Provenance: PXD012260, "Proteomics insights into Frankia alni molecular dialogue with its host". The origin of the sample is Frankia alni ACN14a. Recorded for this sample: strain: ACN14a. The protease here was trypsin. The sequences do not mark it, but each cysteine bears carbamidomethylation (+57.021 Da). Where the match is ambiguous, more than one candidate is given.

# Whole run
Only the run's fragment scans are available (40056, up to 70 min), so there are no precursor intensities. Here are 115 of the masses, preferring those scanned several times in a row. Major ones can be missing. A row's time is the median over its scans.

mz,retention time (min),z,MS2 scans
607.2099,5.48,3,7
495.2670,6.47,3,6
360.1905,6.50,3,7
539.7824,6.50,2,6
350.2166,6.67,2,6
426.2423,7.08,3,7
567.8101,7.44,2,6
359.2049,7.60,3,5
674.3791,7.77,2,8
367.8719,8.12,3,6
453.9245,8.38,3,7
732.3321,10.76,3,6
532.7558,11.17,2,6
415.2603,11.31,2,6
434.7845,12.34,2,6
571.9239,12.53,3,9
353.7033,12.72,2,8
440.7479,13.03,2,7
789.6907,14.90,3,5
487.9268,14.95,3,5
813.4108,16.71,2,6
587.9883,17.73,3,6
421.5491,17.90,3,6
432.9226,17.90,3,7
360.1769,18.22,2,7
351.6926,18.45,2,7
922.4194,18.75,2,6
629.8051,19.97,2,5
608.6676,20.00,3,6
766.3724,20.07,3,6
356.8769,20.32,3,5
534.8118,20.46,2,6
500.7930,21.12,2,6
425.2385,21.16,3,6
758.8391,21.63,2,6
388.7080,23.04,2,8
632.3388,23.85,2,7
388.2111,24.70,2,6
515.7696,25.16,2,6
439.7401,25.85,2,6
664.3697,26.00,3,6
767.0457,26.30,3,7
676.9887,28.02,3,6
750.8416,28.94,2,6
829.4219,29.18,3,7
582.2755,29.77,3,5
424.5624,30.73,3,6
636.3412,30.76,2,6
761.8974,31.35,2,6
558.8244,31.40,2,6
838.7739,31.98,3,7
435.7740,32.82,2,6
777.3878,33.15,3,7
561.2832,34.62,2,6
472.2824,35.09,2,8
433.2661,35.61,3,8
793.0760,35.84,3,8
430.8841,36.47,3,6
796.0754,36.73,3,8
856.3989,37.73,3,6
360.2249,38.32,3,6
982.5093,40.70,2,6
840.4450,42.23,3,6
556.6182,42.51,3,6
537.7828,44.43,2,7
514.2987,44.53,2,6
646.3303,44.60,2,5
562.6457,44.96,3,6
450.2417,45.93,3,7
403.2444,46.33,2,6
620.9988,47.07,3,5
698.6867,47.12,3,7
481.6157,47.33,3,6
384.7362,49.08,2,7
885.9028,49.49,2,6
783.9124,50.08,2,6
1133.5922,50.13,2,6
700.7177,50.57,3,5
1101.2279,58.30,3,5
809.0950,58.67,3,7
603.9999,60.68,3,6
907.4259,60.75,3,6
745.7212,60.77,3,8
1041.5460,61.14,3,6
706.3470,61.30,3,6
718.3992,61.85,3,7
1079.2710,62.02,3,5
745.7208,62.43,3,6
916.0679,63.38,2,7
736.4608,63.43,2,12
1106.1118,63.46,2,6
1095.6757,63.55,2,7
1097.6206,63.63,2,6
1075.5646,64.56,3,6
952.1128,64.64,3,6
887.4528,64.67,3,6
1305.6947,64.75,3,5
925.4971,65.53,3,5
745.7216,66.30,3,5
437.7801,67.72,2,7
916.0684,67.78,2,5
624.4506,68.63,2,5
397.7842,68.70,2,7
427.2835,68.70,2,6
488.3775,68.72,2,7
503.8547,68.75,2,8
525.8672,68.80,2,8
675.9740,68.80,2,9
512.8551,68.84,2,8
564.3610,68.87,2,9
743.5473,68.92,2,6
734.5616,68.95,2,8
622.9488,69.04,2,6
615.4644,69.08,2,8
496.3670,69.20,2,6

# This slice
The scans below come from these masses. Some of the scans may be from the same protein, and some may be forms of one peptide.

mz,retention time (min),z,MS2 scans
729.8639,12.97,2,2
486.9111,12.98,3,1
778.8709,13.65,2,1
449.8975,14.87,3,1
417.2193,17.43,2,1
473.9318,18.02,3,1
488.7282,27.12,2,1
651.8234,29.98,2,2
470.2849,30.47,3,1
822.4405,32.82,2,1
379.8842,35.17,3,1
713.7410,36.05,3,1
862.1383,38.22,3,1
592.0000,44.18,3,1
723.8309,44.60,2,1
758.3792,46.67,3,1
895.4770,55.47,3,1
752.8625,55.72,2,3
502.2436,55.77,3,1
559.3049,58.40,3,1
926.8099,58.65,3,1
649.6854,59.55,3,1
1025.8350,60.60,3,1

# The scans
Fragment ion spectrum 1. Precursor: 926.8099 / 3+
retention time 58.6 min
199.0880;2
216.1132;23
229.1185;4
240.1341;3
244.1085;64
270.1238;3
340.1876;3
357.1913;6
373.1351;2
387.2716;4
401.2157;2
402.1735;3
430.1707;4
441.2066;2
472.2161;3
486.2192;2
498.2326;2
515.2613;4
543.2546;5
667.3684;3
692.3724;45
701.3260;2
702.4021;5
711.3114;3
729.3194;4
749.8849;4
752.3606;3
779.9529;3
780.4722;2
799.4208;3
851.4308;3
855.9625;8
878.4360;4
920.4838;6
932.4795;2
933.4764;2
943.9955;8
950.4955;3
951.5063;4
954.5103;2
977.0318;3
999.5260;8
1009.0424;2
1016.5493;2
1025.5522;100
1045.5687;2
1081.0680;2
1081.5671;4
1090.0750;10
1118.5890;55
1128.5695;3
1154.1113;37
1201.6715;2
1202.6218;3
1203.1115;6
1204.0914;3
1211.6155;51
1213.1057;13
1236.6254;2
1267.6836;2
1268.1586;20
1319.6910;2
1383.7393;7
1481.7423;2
Assignments:
216.11: a2
229.12: internal LD
244.11: b2
340.19: internal EPI
357.19: b3
373.14: internal DAGE
387.27: y3
472.22: b4
515.26: a5
543.25: b5
667.37: internal PIELVD
692.37: y11²⁺
701.33: a7
711.31: b7-H2O
729.32: b7
749.88: y12²⁺
799.42: y13²⁺
855.96: y14²⁺
920.48: y15²⁺
977.03: y16²⁺
999.53: y8
1016.55: y17-H2O²⁺
1025.55: y17²⁺
1081.07: y18-H2O²⁺
1081.57: y18-NH3²⁺
1090.08: y18²⁺
1118.59: y19²⁺
1128.57: y9
1154.11: y20²⁺
1202.62: y21-H2O²⁺
1203.11: y21-NH3²⁺
1211.62: y21²⁺
1268.16: y22²⁺
1383.74: y11
1481.74: y12-NH3
Interpretation: GWLDAGEPIELVDVREPAEWEIVR
Match confidence: confident
Also possible: n/a

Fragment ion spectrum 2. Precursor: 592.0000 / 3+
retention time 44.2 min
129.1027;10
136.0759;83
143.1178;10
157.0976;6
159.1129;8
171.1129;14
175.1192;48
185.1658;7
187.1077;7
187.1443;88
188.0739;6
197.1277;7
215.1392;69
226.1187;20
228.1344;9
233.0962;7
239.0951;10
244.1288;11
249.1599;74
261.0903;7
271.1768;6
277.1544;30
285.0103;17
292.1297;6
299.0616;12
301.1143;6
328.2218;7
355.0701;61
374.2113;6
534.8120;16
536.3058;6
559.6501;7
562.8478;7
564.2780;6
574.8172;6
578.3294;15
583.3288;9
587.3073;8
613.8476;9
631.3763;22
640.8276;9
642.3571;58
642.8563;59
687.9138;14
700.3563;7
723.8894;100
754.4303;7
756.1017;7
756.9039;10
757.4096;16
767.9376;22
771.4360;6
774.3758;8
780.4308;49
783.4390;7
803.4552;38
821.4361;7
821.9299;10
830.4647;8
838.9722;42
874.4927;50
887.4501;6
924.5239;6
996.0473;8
Assignments:
136.08: immonium Y
175.12: y1
187.14: a2
197.13: b2-H2O
215.14: b2
249.16: internal IY-CO
277.15: internal IY
292.13: internal YGA
328.22: b3
534.81: y9²⁺
578.33: y10²⁺
613.85: y11²⁺
642.36: y12²⁺
642.86: y12²⁺+i
723.89: y13²⁺
780.43: y14²⁺
Interpretation: TLIYGASPISPETLRR
Match confidence: confident
Also possible: n/a

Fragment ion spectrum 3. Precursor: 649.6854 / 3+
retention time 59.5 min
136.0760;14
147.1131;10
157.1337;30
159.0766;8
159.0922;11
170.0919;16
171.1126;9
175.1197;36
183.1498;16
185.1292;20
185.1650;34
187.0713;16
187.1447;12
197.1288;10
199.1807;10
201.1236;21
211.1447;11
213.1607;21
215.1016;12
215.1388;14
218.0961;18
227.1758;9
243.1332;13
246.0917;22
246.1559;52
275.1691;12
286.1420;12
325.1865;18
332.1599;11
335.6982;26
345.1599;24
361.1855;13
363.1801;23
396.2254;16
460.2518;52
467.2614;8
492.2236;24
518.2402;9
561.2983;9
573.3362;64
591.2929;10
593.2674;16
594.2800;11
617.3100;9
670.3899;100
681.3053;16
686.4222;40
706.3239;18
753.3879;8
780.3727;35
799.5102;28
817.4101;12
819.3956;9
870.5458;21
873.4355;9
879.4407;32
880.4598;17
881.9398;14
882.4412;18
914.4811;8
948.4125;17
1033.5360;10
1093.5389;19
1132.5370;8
Assignments:
136.08: immonium Y
147.11: y1
159.09: immonium W
197.13: b2
275.17: y3
286.14: internal VDA
325.19: internal PLN
332.16: internal PAY
335.70: y7²⁺
396.23: internal PLNA
460.25: y5
467.26: internal PLNAA
518.24: internal PAYW
573.34: y6
617.31: b5
670.39: y7
681.31: internal PAYWY
780.37: b6
879.44: b7
1093.54: b9
Interpretation: VPAYWYVVDALPLNAAGK
Match confidence: confident
Also possible: n/a

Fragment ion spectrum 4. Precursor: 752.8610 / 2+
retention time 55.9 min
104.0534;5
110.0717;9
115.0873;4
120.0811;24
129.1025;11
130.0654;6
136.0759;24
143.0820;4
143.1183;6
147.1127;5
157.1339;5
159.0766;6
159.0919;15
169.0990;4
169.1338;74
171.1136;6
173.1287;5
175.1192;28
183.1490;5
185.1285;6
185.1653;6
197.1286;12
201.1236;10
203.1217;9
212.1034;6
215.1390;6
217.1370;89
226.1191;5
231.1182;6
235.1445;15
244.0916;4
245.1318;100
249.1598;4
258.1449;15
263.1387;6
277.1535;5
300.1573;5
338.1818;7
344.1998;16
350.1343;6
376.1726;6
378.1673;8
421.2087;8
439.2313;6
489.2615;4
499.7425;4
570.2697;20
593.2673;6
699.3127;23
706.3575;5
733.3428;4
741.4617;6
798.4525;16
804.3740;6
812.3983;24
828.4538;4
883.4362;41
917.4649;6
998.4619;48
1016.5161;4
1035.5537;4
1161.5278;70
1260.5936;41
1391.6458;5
Assignments:
104.05: immonium M
136.08: immonium Y
157.13: internal AL-CO
175.12: y1
185.13: internal AL
203.12: internal MV-CO
217.14: a2
231.12: internal MV
235.14: internal VY-CO
245.13: b2
263.14: internal VY
300.16: internal DAL
338.18: y2
344.20: b3
350.13: internal YDA
378.17: internal VYD
439.23: y3
570.27: y4
699.31: y5
812.40: y6
883.44: y7
998.46: y8
1161.53: y9
1260.59: y10
1391.65: y11
Interpretation: LMVYDALEMTYR
Match confidence: confident
Also possible: n/a

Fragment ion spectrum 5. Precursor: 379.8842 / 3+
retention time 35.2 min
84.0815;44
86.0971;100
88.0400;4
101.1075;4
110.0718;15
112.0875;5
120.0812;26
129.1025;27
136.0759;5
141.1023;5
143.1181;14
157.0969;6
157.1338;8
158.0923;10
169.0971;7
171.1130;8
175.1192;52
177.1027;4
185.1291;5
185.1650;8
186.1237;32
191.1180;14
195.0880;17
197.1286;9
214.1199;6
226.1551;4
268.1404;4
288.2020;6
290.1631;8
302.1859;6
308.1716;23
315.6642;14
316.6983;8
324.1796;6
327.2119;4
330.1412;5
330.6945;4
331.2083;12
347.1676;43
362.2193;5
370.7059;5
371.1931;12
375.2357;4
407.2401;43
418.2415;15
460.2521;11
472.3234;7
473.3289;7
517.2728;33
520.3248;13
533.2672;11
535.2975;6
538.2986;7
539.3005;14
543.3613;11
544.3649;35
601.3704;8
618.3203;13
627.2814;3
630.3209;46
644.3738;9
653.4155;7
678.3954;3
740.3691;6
Assignments:
86.10: immonium L/I
88.04: immonium D
110.07: immonium H
112.09: immonium R-NH3
143.12: internal GL-CO
158.09: y1-NH3
171.11: internal GL
175.12: y1
195.09: b2
290.16: b3-H2O
302.19: b6-H2O²⁺
308.17: b3
330.14: y3-NH3
330.69: b7-H2O²⁺
347.17: y3
407.24: b4
460.25: y4
517.27: y5
520.32: b5
618.32: y6
678.40: b7
Interpretation: HGLVLTGLGDR
Match confidence: confident
Also possible: n/a

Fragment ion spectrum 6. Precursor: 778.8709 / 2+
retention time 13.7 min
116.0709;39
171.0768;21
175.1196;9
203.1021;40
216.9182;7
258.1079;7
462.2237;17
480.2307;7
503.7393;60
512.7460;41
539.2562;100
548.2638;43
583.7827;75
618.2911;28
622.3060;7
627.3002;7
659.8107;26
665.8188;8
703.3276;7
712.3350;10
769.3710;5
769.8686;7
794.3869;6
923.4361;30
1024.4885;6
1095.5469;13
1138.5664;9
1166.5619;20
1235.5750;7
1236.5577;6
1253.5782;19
Assignments:
116.07: y1
203.10: y2
258.11: internal DAA
462.22: y5
480.23: b4
503.74: b10-H2O²⁺
512.75: b10²⁺
539.26: b11-H2O²⁺
548.26: b11²⁺
583.78: b12²⁺
618.29: b13-H2O²⁺
622.31: b6
627.30: b13²⁺
712.34: b15-H2O²⁺
769.87: parent-H2O²⁺
794.39: b8
923.44: b9
1024.49: b10
1138.57: a12
1166.56: b12
1235.58: b13-H2O
1236.56: b13-NH3
1253.58: b13
Interpretation: ARHDAATAETAASTSP
Match confidence: confident
Also possible: n/a

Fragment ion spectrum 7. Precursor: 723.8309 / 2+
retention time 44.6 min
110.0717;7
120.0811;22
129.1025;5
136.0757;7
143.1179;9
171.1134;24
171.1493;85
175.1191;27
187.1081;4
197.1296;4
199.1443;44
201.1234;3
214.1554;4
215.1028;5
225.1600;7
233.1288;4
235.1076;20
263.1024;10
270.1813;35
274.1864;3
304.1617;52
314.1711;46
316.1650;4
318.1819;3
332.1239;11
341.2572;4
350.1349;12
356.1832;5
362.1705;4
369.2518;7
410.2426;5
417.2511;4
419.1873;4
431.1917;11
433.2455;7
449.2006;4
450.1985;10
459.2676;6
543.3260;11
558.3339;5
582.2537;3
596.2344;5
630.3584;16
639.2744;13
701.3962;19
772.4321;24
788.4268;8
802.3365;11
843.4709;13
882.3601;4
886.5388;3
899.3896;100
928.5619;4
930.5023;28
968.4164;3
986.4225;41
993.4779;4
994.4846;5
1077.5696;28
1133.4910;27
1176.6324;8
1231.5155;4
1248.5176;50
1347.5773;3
Assignments:
120.08: immonium F
136.08: immonium Y
171.15: a2
175.12: y1
187.11: internal VD-CO
199.14: b2
215.10: internal VD
235.11: internal FS
263.10: internal DF
304.16: y2
314.17: b3
332.12: internal DFS-H2O
350.13: internal DFS
362.17: internal VDF
419.19: y3
449.20: internal VDFS
450.20: y7²⁺
582.25: y4
596.23: internal PYGYD
639.27: y5
802.34: y6
882.36: y7-NH3
899.39: y7
968.42: y8-H2O
986.42: y8
1133.49: y9
1248.52: y10
1347.58: y11
Interpretation: VVDFSPYGYDER
Match confidence: confident
Also possible: n/a
Further peaks fit a co-eluting peptide: AVVVFSAAASPATVR (2+), giving b2 171.11, b3 270.18, y2 274.19, b4 369.25, y5 543.33, y6 630.36, y7 701.40, y8 772.43, y9 843.47, y10 930.50, y11 1077.57, y12 1176.63

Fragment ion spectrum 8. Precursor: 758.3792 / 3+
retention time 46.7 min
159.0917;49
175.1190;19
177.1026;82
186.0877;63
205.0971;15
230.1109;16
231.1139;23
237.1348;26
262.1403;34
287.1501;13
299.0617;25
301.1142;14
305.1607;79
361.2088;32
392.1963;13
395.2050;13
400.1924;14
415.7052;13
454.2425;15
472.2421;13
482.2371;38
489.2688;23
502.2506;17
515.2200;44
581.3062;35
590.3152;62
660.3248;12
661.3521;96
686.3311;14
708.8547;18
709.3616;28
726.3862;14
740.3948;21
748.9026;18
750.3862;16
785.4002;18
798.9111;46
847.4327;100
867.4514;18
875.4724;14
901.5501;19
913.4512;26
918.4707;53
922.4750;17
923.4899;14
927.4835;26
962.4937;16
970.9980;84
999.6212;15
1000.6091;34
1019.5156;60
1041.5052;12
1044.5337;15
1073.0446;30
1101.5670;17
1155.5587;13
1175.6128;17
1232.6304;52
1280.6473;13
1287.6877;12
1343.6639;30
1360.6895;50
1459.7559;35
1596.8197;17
Assignments:
159.09: immonium W
177.10: internal GF-CO
186.09: b3
205.10: internal GF
237.13: internal VH
262.14: y2
287.15: y5-NH3²⁺
361.21: y3
395.21: internal SAVH
415.71: y7-NH3²⁺
472.24: y4-NH3
489.27: y4
590.32: y5
661.35: y6
798.91: y15²⁺
847.43: y7
913.45: b10
918.47: y8
927.48: y18²⁺
971.00: y19²⁺
1019.52: y9
1041.51: b11
1044.53: y20²⁺
1073.04: y21²⁺
1101.57: y10-NH3
1155.56: b13
1175.61: y11
1232.63: y12
1343.66: y13-NH3
1360.69: y13
1459.76: y14
1596.82: y15
Interpretation: GAGFSSAVHVQGGVTAWATQVDK
Match confidence: confident
Also possible: n/a

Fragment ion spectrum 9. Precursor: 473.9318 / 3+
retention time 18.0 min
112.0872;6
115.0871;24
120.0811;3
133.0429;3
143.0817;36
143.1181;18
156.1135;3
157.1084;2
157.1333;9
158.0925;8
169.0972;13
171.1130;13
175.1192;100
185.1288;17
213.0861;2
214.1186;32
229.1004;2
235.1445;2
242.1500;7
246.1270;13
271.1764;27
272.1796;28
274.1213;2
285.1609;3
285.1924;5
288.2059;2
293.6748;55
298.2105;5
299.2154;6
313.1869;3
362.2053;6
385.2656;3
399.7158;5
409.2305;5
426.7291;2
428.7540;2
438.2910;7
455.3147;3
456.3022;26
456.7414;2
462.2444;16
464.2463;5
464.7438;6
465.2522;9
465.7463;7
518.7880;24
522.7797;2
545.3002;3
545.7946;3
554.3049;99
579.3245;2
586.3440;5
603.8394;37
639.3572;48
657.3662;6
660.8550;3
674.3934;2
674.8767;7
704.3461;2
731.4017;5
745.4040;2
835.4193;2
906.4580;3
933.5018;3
Assignments:
112.09: immonium R-NH3
115.09: a2
143.08: b2
143.12: internal AV-CO
157.11: y1-H2O
157.13: internal AL-CO
158.09: y1-NH3
171.11: internal AV
175.12: y1
185.13: internal AL
214.12: b3
242.15: internal AAV
285.19: a4
313.19: b4
362.21: y6²⁺
409.23: y3
426.73: y7²⁺
462.24: y8²⁺
518.79: y9²⁺
545.30: y10-H2O²⁺
554.30: y10²⁺
603.84: y11²⁺
639.36: y12²⁺
674.88: y13²⁺
835.42: y7-NH3
906.46: y8-NH3
Interpretation: AAAVALAETGRPHR
Match confidence: confident
Also possible: n/a

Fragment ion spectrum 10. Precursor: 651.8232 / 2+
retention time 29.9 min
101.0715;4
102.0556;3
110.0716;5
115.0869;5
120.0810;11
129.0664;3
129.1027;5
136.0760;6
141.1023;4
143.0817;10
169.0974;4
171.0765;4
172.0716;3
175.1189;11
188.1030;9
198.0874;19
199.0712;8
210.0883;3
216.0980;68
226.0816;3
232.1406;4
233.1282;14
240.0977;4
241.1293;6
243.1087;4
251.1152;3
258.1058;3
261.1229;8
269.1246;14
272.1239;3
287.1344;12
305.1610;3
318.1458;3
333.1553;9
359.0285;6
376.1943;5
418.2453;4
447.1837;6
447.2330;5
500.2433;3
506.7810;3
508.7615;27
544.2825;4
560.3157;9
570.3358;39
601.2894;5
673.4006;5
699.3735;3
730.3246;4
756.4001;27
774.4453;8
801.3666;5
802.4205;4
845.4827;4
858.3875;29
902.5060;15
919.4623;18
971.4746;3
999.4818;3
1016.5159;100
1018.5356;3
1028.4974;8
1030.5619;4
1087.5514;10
Assignments:
101.07: immonium Q
102.06: immonium E
136.08: immonium Y
141.10: internal AP-CO
169.10: internal AP
175.12: y1
188.10: a2
198.09: b2-H2O
199.07: b2-NH3
216.10: b2
232.14: y2
233.13: internal PY-CO
261.12: internal PY
269.12: b3-H2O
287.13: b3
318.15: internal PYG
447.18: internal PYGE
500.24: y9-NH3²⁺
508.76: y9²⁺
544.28: y10²⁺
570.34: y5
699.37: y6
756.40: y7
919.46: y8
999.48: y9-NH3
1016.52: y9
1087.55: y10
Interpretation: NTAPYGEPQLGR
Match confidence: confident
Also possible: n/a

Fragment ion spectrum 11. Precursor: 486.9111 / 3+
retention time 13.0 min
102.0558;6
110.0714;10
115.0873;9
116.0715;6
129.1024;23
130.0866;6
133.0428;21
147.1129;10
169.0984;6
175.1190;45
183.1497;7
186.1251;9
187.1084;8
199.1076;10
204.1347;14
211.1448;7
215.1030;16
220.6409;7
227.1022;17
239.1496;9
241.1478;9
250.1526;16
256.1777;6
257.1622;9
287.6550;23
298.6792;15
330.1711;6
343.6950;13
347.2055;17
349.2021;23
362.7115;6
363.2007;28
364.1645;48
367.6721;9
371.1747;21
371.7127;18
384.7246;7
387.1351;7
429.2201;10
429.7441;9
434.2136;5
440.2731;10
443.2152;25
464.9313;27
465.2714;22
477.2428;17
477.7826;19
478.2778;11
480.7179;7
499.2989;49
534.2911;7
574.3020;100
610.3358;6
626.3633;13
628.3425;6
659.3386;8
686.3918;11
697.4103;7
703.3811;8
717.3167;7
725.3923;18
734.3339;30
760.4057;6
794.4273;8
Assignments:
102.06: immonium E
129.10: y1-H2O
130.09: y1-NH3
133.04: immonium C(cam)
147.11: y1
183.15: internal PL-CO
186.13: y2-H2O
187.11: y2-NH3
199.11: internal PE-CO
204.13: y2
211.14: internal PL
227.10: internal PE
239.15: b2-NH3
241.15: b4-H2O²⁺
250.15: b4²⁺
256.18: b2
287.66: y5²⁺
298.68: b5²⁺
363.20: b6²⁺
364.16: y3
367.67: y6²⁺
371.17: internal CPL
387.14: internal PEC
434.21: b7-H2O²⁺
443.22: b7²⁺
480.72: y8²⁺
499.30: b4
574.30: y5
725.39: b6
734.33: y6
Interpretation: VRKDPECPLCGK
Match confidence: confident
Also possible: n/a

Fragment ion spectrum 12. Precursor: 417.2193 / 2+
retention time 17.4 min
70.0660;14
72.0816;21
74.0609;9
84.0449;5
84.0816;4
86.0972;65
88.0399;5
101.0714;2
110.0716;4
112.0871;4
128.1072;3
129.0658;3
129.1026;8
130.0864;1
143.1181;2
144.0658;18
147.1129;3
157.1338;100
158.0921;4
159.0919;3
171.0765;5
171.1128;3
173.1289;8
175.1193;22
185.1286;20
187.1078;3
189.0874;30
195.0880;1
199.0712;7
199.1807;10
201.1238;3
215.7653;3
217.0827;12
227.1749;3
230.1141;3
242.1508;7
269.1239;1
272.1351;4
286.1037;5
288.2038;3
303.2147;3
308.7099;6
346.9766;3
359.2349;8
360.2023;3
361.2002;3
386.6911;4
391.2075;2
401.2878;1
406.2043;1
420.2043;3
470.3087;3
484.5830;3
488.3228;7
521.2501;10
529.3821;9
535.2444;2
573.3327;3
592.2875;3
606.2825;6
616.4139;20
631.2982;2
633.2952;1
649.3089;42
Assignments:
74.06: immonium T
86.10: immonium L/I
101.07: internal GA-CO
112.09: immonium R-NH3
129.07: internal GA
143.12: internal IG-CO
157.13: a2
158.09: y1-NH3
171.11: internal IG
175.12: y1
185.13: b2
230.11: internal GAT
242.15: b3
272.14: y2-NH3
420.20: y3
521.25: y4
592.29: y5
631.30: y6-H2O
649.31: y6
Interpretation: AIGATMNR
Match confidence: confident
Also possible: n/a

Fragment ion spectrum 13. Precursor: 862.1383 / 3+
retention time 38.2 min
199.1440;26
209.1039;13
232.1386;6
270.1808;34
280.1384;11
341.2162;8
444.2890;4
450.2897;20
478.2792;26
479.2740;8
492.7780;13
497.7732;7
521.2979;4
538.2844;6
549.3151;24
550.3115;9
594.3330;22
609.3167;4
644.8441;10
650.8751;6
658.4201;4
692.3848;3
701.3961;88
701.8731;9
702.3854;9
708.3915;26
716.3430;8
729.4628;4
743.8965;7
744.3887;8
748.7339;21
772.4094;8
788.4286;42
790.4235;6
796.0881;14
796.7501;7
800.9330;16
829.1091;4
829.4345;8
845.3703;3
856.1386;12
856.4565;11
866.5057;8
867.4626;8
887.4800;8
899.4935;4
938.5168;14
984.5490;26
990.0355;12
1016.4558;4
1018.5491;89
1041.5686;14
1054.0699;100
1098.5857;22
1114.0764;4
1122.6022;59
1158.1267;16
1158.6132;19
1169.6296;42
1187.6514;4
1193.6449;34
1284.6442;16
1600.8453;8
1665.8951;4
Assignments:
199.14: b2
209.10: internal AH
232.14: y2
270.18: b3
280.14: internal AAH
341.22: b4
444.29: y4
478.28: b5
492.78: y10²⁺
521.30: y11²⁺
549.32: b6
594.33: b13²⁺
650.88: b14²⁺
701.40: y7
708.39: b15²⁺
743.90: b16²⁺
772.41: b17²⁺
788.43: y8
796.09: y26³⁺
800.93: b18²⁺
829.11: y27³⁺
856.14: parent-H2O³⁺
856.46: parent-NH3³⁺
887.48: y9
984.55: y10
990.04: y21²⁺
1018.55: y22²⁺
1041.57: y11
1054.07: y23²⁺
1098.59: y12
1114.08: y24-NH3²⁺
1122.60: y24²⁺
1158.13: y25²⁺
1169.63: y13
1187.65: b13
1193.64: y26²⁺
1284.64: y14
1600.85: b18
Interpretation: VVAAHAGSARPAVLDAGGPVSGAELVGR
Match confidence: confident
Also possible: n/a

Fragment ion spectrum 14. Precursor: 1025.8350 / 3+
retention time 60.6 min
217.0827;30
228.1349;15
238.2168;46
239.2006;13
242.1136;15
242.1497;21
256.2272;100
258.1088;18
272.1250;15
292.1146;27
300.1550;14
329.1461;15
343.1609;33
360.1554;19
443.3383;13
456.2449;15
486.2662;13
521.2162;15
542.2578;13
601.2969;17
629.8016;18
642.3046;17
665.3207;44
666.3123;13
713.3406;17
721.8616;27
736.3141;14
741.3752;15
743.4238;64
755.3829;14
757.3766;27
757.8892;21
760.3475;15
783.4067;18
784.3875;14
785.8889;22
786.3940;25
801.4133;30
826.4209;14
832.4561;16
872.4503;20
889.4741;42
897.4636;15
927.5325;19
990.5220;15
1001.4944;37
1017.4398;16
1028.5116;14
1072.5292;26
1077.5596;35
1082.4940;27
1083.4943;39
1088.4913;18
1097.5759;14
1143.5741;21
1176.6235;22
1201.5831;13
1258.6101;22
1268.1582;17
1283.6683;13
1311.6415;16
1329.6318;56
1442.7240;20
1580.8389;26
Assignments:
228.13: internal AGV
242.15: b3
258.11: internal AAD
272.13: internal AEA
292.11: y3
300.16: internal VAE
329.15: internal AADA
343.16: internal AEAA
360.16: internal PFD
486.27: b5
521.22: y6
601.30: b6
736.31: y9
783.41: b8-H2O
801.41: b8
872.45: b9
1001.49: b10
1072.53: b11
1143.57: b12
1258.61: b13
1329.63: b14
1442.72: b15
Interpretation: AGLPFDTVAEAADALAGVDLLADAAAGSAGTTDG picked at isotope +1
Match confidence: fairly confident
Also possible: n/a

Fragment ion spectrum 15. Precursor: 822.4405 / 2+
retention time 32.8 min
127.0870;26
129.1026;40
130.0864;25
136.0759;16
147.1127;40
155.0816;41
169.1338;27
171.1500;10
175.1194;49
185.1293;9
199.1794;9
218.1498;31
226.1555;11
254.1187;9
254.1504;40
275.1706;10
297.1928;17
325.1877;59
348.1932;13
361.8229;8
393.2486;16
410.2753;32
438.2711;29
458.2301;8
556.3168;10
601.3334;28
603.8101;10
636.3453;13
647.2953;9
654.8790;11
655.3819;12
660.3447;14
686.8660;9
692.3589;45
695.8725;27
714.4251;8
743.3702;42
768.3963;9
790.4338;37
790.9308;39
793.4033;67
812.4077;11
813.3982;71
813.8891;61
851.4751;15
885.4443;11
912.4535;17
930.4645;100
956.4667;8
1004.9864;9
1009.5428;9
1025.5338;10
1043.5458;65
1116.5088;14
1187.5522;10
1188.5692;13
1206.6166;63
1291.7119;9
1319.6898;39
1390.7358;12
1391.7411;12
Assignments:
127.09: a2
129.10: y1-H2O
130.09: y1-NH3
136.08: immonium Y
147.11: y1
155.08: b2
185.13: internal AL
218.15: y2
226.16: a3
254.15: b3
297.19: a4
325.19: b4
348.19: internal ALY
410.28: a5
438.27: b5
601.33: b6
603.81: y12²⁺
660.34: y13²⁺
686.87: y14-H2O²⁺
692.36: y8
695.87: y14²⁺
714.43: b7
793.40: y9
851.48: b8
912.45: y10-H2O
930.46: y10
1025.53: y11-H2O
1043.55: y11
1206.62: y12
1319.69: y13
1390.74: y14
1391.74: y14+i
Interpretation: GPVALYLHTSGTTGAAK
Match confidence: confident
Also possible: n/a

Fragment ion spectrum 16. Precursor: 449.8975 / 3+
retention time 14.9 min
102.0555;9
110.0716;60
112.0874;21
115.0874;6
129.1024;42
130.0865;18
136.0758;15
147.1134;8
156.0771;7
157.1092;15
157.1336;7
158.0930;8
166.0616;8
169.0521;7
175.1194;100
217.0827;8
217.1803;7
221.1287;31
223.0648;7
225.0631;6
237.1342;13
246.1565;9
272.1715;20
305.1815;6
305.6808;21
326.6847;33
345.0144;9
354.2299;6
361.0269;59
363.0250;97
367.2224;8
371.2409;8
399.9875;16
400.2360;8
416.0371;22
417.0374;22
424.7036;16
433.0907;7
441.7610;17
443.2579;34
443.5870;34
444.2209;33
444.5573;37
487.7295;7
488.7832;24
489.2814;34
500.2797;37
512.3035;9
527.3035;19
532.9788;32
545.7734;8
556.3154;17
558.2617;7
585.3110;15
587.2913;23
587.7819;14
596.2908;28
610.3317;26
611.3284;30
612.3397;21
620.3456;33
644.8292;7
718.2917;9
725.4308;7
Assignments:
102.06: immonium E
112.09: immonium R-NH3
157.11: y1-H2O
158.09: y1-NH3
175.12: y1
371.24: b3
424.70: y6²⁺
444.22: parent-NH3³⁺
444.56: parent-NH3³⁺+i
500.28: b4
545.77: y8²⁺
558.26: y4-NH3
587.29: b9²⁺
587.78: y9-NH3²⁺
596.29: y9²⁺
718.29: y5-NH3
Interpretation: RTIEICERDR
Match confidence: confident
Also possible: n/a

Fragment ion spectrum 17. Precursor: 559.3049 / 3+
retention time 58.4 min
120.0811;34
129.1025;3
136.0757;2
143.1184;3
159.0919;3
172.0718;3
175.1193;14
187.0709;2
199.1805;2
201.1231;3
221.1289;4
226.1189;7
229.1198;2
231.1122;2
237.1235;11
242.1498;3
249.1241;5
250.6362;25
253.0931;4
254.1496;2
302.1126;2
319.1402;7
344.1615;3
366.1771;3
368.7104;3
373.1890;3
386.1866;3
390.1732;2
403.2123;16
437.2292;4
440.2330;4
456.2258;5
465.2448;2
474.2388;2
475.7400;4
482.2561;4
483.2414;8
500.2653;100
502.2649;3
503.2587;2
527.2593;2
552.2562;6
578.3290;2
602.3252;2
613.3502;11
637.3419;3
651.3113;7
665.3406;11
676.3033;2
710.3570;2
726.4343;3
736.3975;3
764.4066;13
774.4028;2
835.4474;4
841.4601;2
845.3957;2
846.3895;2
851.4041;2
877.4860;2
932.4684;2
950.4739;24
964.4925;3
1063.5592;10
Assignments:
159.09: immonium W
175.12: y1
187.07: internal AD
201.12: internal DL-CO
229.12: internal DL
250.64: y4²⁺
253.09: internal HD
366.18: internal LHD
386.19: y3-NH3
403.21: y3
437.23: b3
465.24: internal HDLV
475.74: b8²⁺
482.26: y4-H2O
483.24: y4-NH3
500.27: y4
552.26: b4
613.35: y5
637.34: a5
665.34: b5
726.43: y6
764.41: b6
835.45: b7
841.46: y7
932.47: b8-H2O
950.47: b8
1063.56: b9
Interpretation: WLHDLVADLLPPMR
Match confidence: confident
Also possible: n/a

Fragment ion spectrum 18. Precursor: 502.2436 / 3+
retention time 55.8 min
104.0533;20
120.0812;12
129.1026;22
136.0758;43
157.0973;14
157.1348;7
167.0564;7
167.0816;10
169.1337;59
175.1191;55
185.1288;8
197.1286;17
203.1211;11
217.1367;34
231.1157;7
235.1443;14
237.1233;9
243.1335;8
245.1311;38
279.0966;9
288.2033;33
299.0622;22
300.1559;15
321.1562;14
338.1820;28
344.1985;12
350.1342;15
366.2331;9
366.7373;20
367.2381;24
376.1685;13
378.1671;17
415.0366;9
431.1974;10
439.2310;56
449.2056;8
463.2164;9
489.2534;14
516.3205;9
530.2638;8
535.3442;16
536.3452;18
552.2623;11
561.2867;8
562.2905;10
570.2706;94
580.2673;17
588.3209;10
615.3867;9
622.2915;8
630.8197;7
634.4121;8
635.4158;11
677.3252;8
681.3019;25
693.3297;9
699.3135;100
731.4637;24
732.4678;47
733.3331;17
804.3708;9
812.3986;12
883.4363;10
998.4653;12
Same neutral mass as scan 4, in a different charge state and at about the same time. Recurring here: scan 4's y1, y2, y3, y4, y5, y6, y7 and y8.
Assignments:
104.05: immonium M
136.08: immonium Y
157.13: internal AL-CO
175.12: y1
185.13: internal AL
203.12: internal MV-CO
217.14: a2
231.12: internal MV
243.13: internal LE
245.13: b2
279.10: internal YD
300.16: internal DAL
321.16: y2-NH3
338.18: y2
344.20: b3
350.13: internal YDA
378.17: internal VYD
439.23: y3
449.21: internal VYDA
463.22: internal YDAL
489.25: b4-H2O
552.26: y4-H2O
570.27: y4
622.29: b5
681.30: y5-H2O
693.33: b6
699.31: y5
812.40: y6
883.44: y7
998.47: y8
Interpretation: LMVYDALEMTYR
Match confidence: confident
Also possible: n/a

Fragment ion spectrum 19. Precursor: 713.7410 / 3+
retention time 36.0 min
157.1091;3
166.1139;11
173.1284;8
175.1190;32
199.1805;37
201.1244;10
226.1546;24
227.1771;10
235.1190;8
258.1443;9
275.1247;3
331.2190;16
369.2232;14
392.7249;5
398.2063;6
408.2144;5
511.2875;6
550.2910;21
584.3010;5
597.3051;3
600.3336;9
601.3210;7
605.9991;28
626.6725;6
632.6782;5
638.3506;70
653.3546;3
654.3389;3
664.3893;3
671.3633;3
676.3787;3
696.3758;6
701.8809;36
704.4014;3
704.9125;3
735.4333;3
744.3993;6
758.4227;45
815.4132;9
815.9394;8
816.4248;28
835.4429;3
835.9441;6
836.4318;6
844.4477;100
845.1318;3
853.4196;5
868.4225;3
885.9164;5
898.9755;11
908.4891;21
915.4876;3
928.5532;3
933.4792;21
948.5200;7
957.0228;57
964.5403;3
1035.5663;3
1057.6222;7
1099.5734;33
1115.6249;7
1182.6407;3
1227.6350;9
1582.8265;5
Assignments:
157.11: y1-H2O
166.11: y2²⁺
175.12: y1
199.18: a2
226.15: internal PK
227.18: b2
331.22: y2
392.72: y6²⁺
398.21: internal PKGD
511.29: internal PKGDL
606.00: y16³⁺
638.35: y17³⁺
653.35: y11²⁺
671.36: y5
701.88: y12²⁺
758.42: y13²⁺
815.94: y14²⁺
835.44: y15-H2O²⁺
844.45: y15²⁺
908.49: y16²⁺
957.02: y17²⁺
Interpretation: LIPKGDLPAHLAELPQDRR
Match confidence: confident
Also possible: n/a
Further peaks fit a co-eluting peptide: TVGAPSVGPGELTSR (2+), giving b2 201.12, b3 258.14, y8 816.42, y9 915.49, y11 1099.57, y13 1227.64

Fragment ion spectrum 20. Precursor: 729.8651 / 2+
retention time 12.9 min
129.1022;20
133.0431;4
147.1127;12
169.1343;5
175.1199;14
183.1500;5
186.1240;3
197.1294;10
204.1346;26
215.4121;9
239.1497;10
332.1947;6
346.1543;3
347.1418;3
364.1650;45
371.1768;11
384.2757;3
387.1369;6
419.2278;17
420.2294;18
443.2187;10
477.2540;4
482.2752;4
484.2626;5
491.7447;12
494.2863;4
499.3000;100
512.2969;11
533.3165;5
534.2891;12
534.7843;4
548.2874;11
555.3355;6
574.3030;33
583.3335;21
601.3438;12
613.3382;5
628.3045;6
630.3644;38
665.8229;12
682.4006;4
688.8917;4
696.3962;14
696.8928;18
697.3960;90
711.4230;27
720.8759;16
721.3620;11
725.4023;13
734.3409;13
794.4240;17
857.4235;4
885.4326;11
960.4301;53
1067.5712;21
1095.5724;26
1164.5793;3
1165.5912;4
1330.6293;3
Same neutral mass as scan 11, at another charge and at about the same time. The peaks in common include that scan's b4, b6, b7²⁺, y1, y2, y3, y5 and y6.
Assignments:
129.10: y1-H2O
133.04: immonium C(cam)
147.11: y1
186.12: y2-H2O
204.13: y2
239.15: b2-NH3
346.15: y3-H2O
347.14: y3-NH3
364.17: y3
371.18: internal CPL
384.28: b3
387.14: internal PEC
443.22: b7²⁺
477.25: y4
482.28: b4-NH3
491.74: b8²⁺
499.30: b4
548.29: b9²⁺
574.30: y5
628.30: b10²⁺
720.88: parent-H2O²⁺
721.36: parent-NH3²⁺
725.40: b6
734.34: y6
885.43: b7
960.43: y8
1067.57: a9
1095.57: b9
Interpretation: VRKDPECPLCGK
Match confidence: confident
Also possible: n/a

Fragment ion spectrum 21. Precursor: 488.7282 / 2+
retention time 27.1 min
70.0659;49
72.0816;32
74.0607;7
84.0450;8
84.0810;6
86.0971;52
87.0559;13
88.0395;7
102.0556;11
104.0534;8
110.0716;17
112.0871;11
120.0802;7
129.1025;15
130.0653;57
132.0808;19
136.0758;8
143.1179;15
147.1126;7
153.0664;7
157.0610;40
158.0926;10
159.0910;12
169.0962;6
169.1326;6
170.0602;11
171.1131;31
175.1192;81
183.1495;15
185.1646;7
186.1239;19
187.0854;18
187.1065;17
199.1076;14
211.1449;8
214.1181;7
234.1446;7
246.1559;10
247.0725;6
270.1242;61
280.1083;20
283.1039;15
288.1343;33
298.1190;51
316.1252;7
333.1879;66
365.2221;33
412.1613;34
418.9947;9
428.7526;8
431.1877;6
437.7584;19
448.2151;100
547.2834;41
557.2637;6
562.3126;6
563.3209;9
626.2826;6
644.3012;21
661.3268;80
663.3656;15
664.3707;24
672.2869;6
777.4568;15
Assignments:
72.08: immonium V
84.05: immonium E-H2O
87.06: immonium N
88.04: immonium D
102.06: a1
112.09: immonium R-NH3
158.09: y1-NH3
159.09: immonium W
175.12: y1
186.12: internal NV-CO
214.12: internal NV
246.16: y2
288.13: a2
298.12: b2-H2O
316.13: b2
333.19: y3
412.16: b3-H2O
431.19: y4-NH3
448.22: y4
547.28: y5
644.30: y6-NH3
661.33: y6
Interpretation: EWNVDSAR
Match confidence: confident
Also possible: n/a

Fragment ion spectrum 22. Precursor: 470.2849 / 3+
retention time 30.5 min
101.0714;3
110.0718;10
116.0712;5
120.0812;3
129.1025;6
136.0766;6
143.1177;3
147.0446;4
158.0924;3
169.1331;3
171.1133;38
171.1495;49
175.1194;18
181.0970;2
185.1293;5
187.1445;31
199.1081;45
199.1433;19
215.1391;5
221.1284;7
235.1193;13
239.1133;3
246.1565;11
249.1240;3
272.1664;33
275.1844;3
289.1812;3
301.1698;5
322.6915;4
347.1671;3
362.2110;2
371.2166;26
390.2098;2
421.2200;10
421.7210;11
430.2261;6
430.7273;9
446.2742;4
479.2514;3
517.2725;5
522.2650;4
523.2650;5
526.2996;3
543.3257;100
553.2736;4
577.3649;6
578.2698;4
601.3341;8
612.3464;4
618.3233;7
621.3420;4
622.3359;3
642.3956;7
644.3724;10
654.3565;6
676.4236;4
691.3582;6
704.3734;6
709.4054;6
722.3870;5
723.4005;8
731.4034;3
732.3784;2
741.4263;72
Assignments:
110.07: immonium H
158.09: y1-NH3
175.12: y1
289.18: b5²⁺
347.17: y3
517.27: y5
577.36: b5
618.32: y6
676.42: b6
731.40: y7
Interpretation: IRHGLVLTGLGDR picked at isotope +2
Match confidence: leaning
Also possible: n/a

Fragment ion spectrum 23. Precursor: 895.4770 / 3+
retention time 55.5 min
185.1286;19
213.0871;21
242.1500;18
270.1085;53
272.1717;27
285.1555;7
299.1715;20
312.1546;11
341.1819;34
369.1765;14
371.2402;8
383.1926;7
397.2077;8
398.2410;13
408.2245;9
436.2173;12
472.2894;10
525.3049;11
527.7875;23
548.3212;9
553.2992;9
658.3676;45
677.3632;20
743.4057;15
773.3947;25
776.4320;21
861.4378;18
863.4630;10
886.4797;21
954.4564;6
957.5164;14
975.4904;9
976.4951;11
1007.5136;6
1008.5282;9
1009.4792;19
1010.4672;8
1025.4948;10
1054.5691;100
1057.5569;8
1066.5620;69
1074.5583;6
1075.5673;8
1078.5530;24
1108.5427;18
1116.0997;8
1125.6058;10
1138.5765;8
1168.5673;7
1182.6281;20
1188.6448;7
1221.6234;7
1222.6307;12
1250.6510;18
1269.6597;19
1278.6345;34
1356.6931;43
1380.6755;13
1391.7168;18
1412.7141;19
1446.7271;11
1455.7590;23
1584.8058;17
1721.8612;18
Assignments:
185.13: b2
213.09: internal PD
242.15: b3
270.11: internal GPD
272.17: y2
312.15: internal PDV
369.18: internal GPDV
371.24: y3
383.19: internal LGPD
397.21: internal PALD
436.22: b5-H2O
472.29: y4
525.30: a6
527.79: y9²⁺
548.32: internal PLTVH
553.30: b6
658.37: y5
677.36: internal PLTVHE
773.39: y6
861.44: y16²⁺
886.48: y7
957.52: y8
1054.57: y9
1057.56: y20-H2O²⁺
1066.56: y20²⁺
1116.10: y21²⁺
1125.61: y10
1182.63: y11
1250.65: y24²⁺
1269.66: y12
1356.69: y13
1455.76: y14
1584.81: y15
1721.86: y16
Interpretation: ALGPDVPLTVHEVSSGAPALDWTVPR
Match confidence: confident
Also possible: n/a
Further peaks fit a co-eluting peptide: IGQVIGLVDGEFVASER (2+), giving b3 299.17, b4 398.24, y12 1278.63, y13 1391.72

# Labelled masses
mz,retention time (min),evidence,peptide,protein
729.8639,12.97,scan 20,VRKDPECPLCGK,moeB
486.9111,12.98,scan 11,VRKDPECPLCGK,moeB
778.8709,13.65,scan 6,ARHDAATAETAASTSP,"Acyl-CoA synthetase, long-chain fatty acid:CoA ligase (Q0RJW4)"
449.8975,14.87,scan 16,RTIEICERDR,Polysaccharide biosynthesis protein with aminopeptidase-like domain (Q0RCG0)
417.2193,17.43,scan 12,AIGATMNR,Polysaccharide biosynthesis protein with aminopeptidase-like domain (Q0RCG0)
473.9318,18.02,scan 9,AAAVALAETGRPHR,Polysaccharide biosynthesis protein with aminopeptidase-like domain (Q0RCG0)
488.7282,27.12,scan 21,EWNVDSAR,Polysaccharide biosynthesis protein with aminopeptidase-like domain (Q0RCG0)
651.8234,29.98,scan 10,NTAPYGEPQLGR,Polysaccharide biosynthesis protein with aminopeptidase-like domain (Q0RCG0)
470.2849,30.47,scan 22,IRHGLVLTGLGDR picked at isotope +2 (uncertain),"Polysaccharide biosynthesis protein with aminopeptidase-like domain (Q0RCG0), if the peptide is right"
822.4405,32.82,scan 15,GPVALYLHTSGTTGAAK,"Acyl-CoA synthetase, long-chain fatty acid:CoA ligase (Q0RJW4)"
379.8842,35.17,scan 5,HGLVLTGLGDR,Polysaccharide biosynthesis protein with aminopeptidase-like domain (Q0RCG0)
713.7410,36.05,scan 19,LIPKGDLPAHLAELPQDRR,moeB
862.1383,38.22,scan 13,VVAAHAGSARPAVLDAGGPVSGAELVGR,"Acyl-CoA synthetase, long-chain fatty acid:CoA ligase (Q0RJW4)"
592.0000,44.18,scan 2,TLIYGASPISPETLRR,"Acyl-CoA synthetase, long-chain fatty acid:CoA ligase (Q0RJW4)"
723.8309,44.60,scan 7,VVDFSPYGYDER,Polysaccharide biosynthesis protein with aminopeptidase-like domain (Q0RCG0)
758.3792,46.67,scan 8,GAGFSSAVHVQGGVTAWATQVDK,moeB
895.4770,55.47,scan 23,ALGPDVPLTVHEVSSGAPALDWTVPR,Polysaccharide biosynthesis protein with aminopeptidase-like domain (Q0RCG0)
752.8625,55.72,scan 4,LMVYDALEMTYR,moeB
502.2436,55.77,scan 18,LMVYDALEMTYR,moeB
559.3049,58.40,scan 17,WLHDLVADLLPPMR,Polysaccharide biosynthesis protein with aminopeptidase-like domain (Q0RCG0)
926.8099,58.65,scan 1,GWLDAGEPIELVDVREPAEWEIVR,moeB
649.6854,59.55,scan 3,VPAYWYVVDALPLNAAGK,"Acyl-CoA synthetase, long-chain fatty acid:CoA ligase (Q0RJW4)"
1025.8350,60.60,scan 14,AGLPFDTVAEAADALAGVDLLADAAAGSAGTTDG picked at isotope +1,Polysaccharide biosynthesis protein with aminopeptidase-like domain (Q0RCG0)

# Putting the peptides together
- Scans 1, 4, 8, 11, 18, 19 and 20: 5 peptides of Probable adenylyltransferase/sulfurtransferase MoeZ (moeB, Q0RD00). These scans cover residues 233-244, 248-259, 296-319, 325-343 and 363-385 of its 390 residues.
- Scans 2, 3, 6, 13 and 15: 5 peptides of Acyl-CoA synthetase, long-chain fatty acid:CoA ligase (FRAAL3553, Q0RJW4). These scans cover residues 10-37, 143-159, 257-272, 448-465 and 473-488 of its 488 residues.
- Scans 5, 7, 9, 10, 12, 14, 16, 17, 21 and 23: 10 peptides of Polysaccharide biosynthesis protein with aminopeptidase-like domain (FRAAL6242, Q0RCG0). These scans cover residues 47-60, 77-110, 280-290, 308-333, 382-391, 395-406, 412-419 and 446-479 of its 479 residues. Scan 22 may belong here too.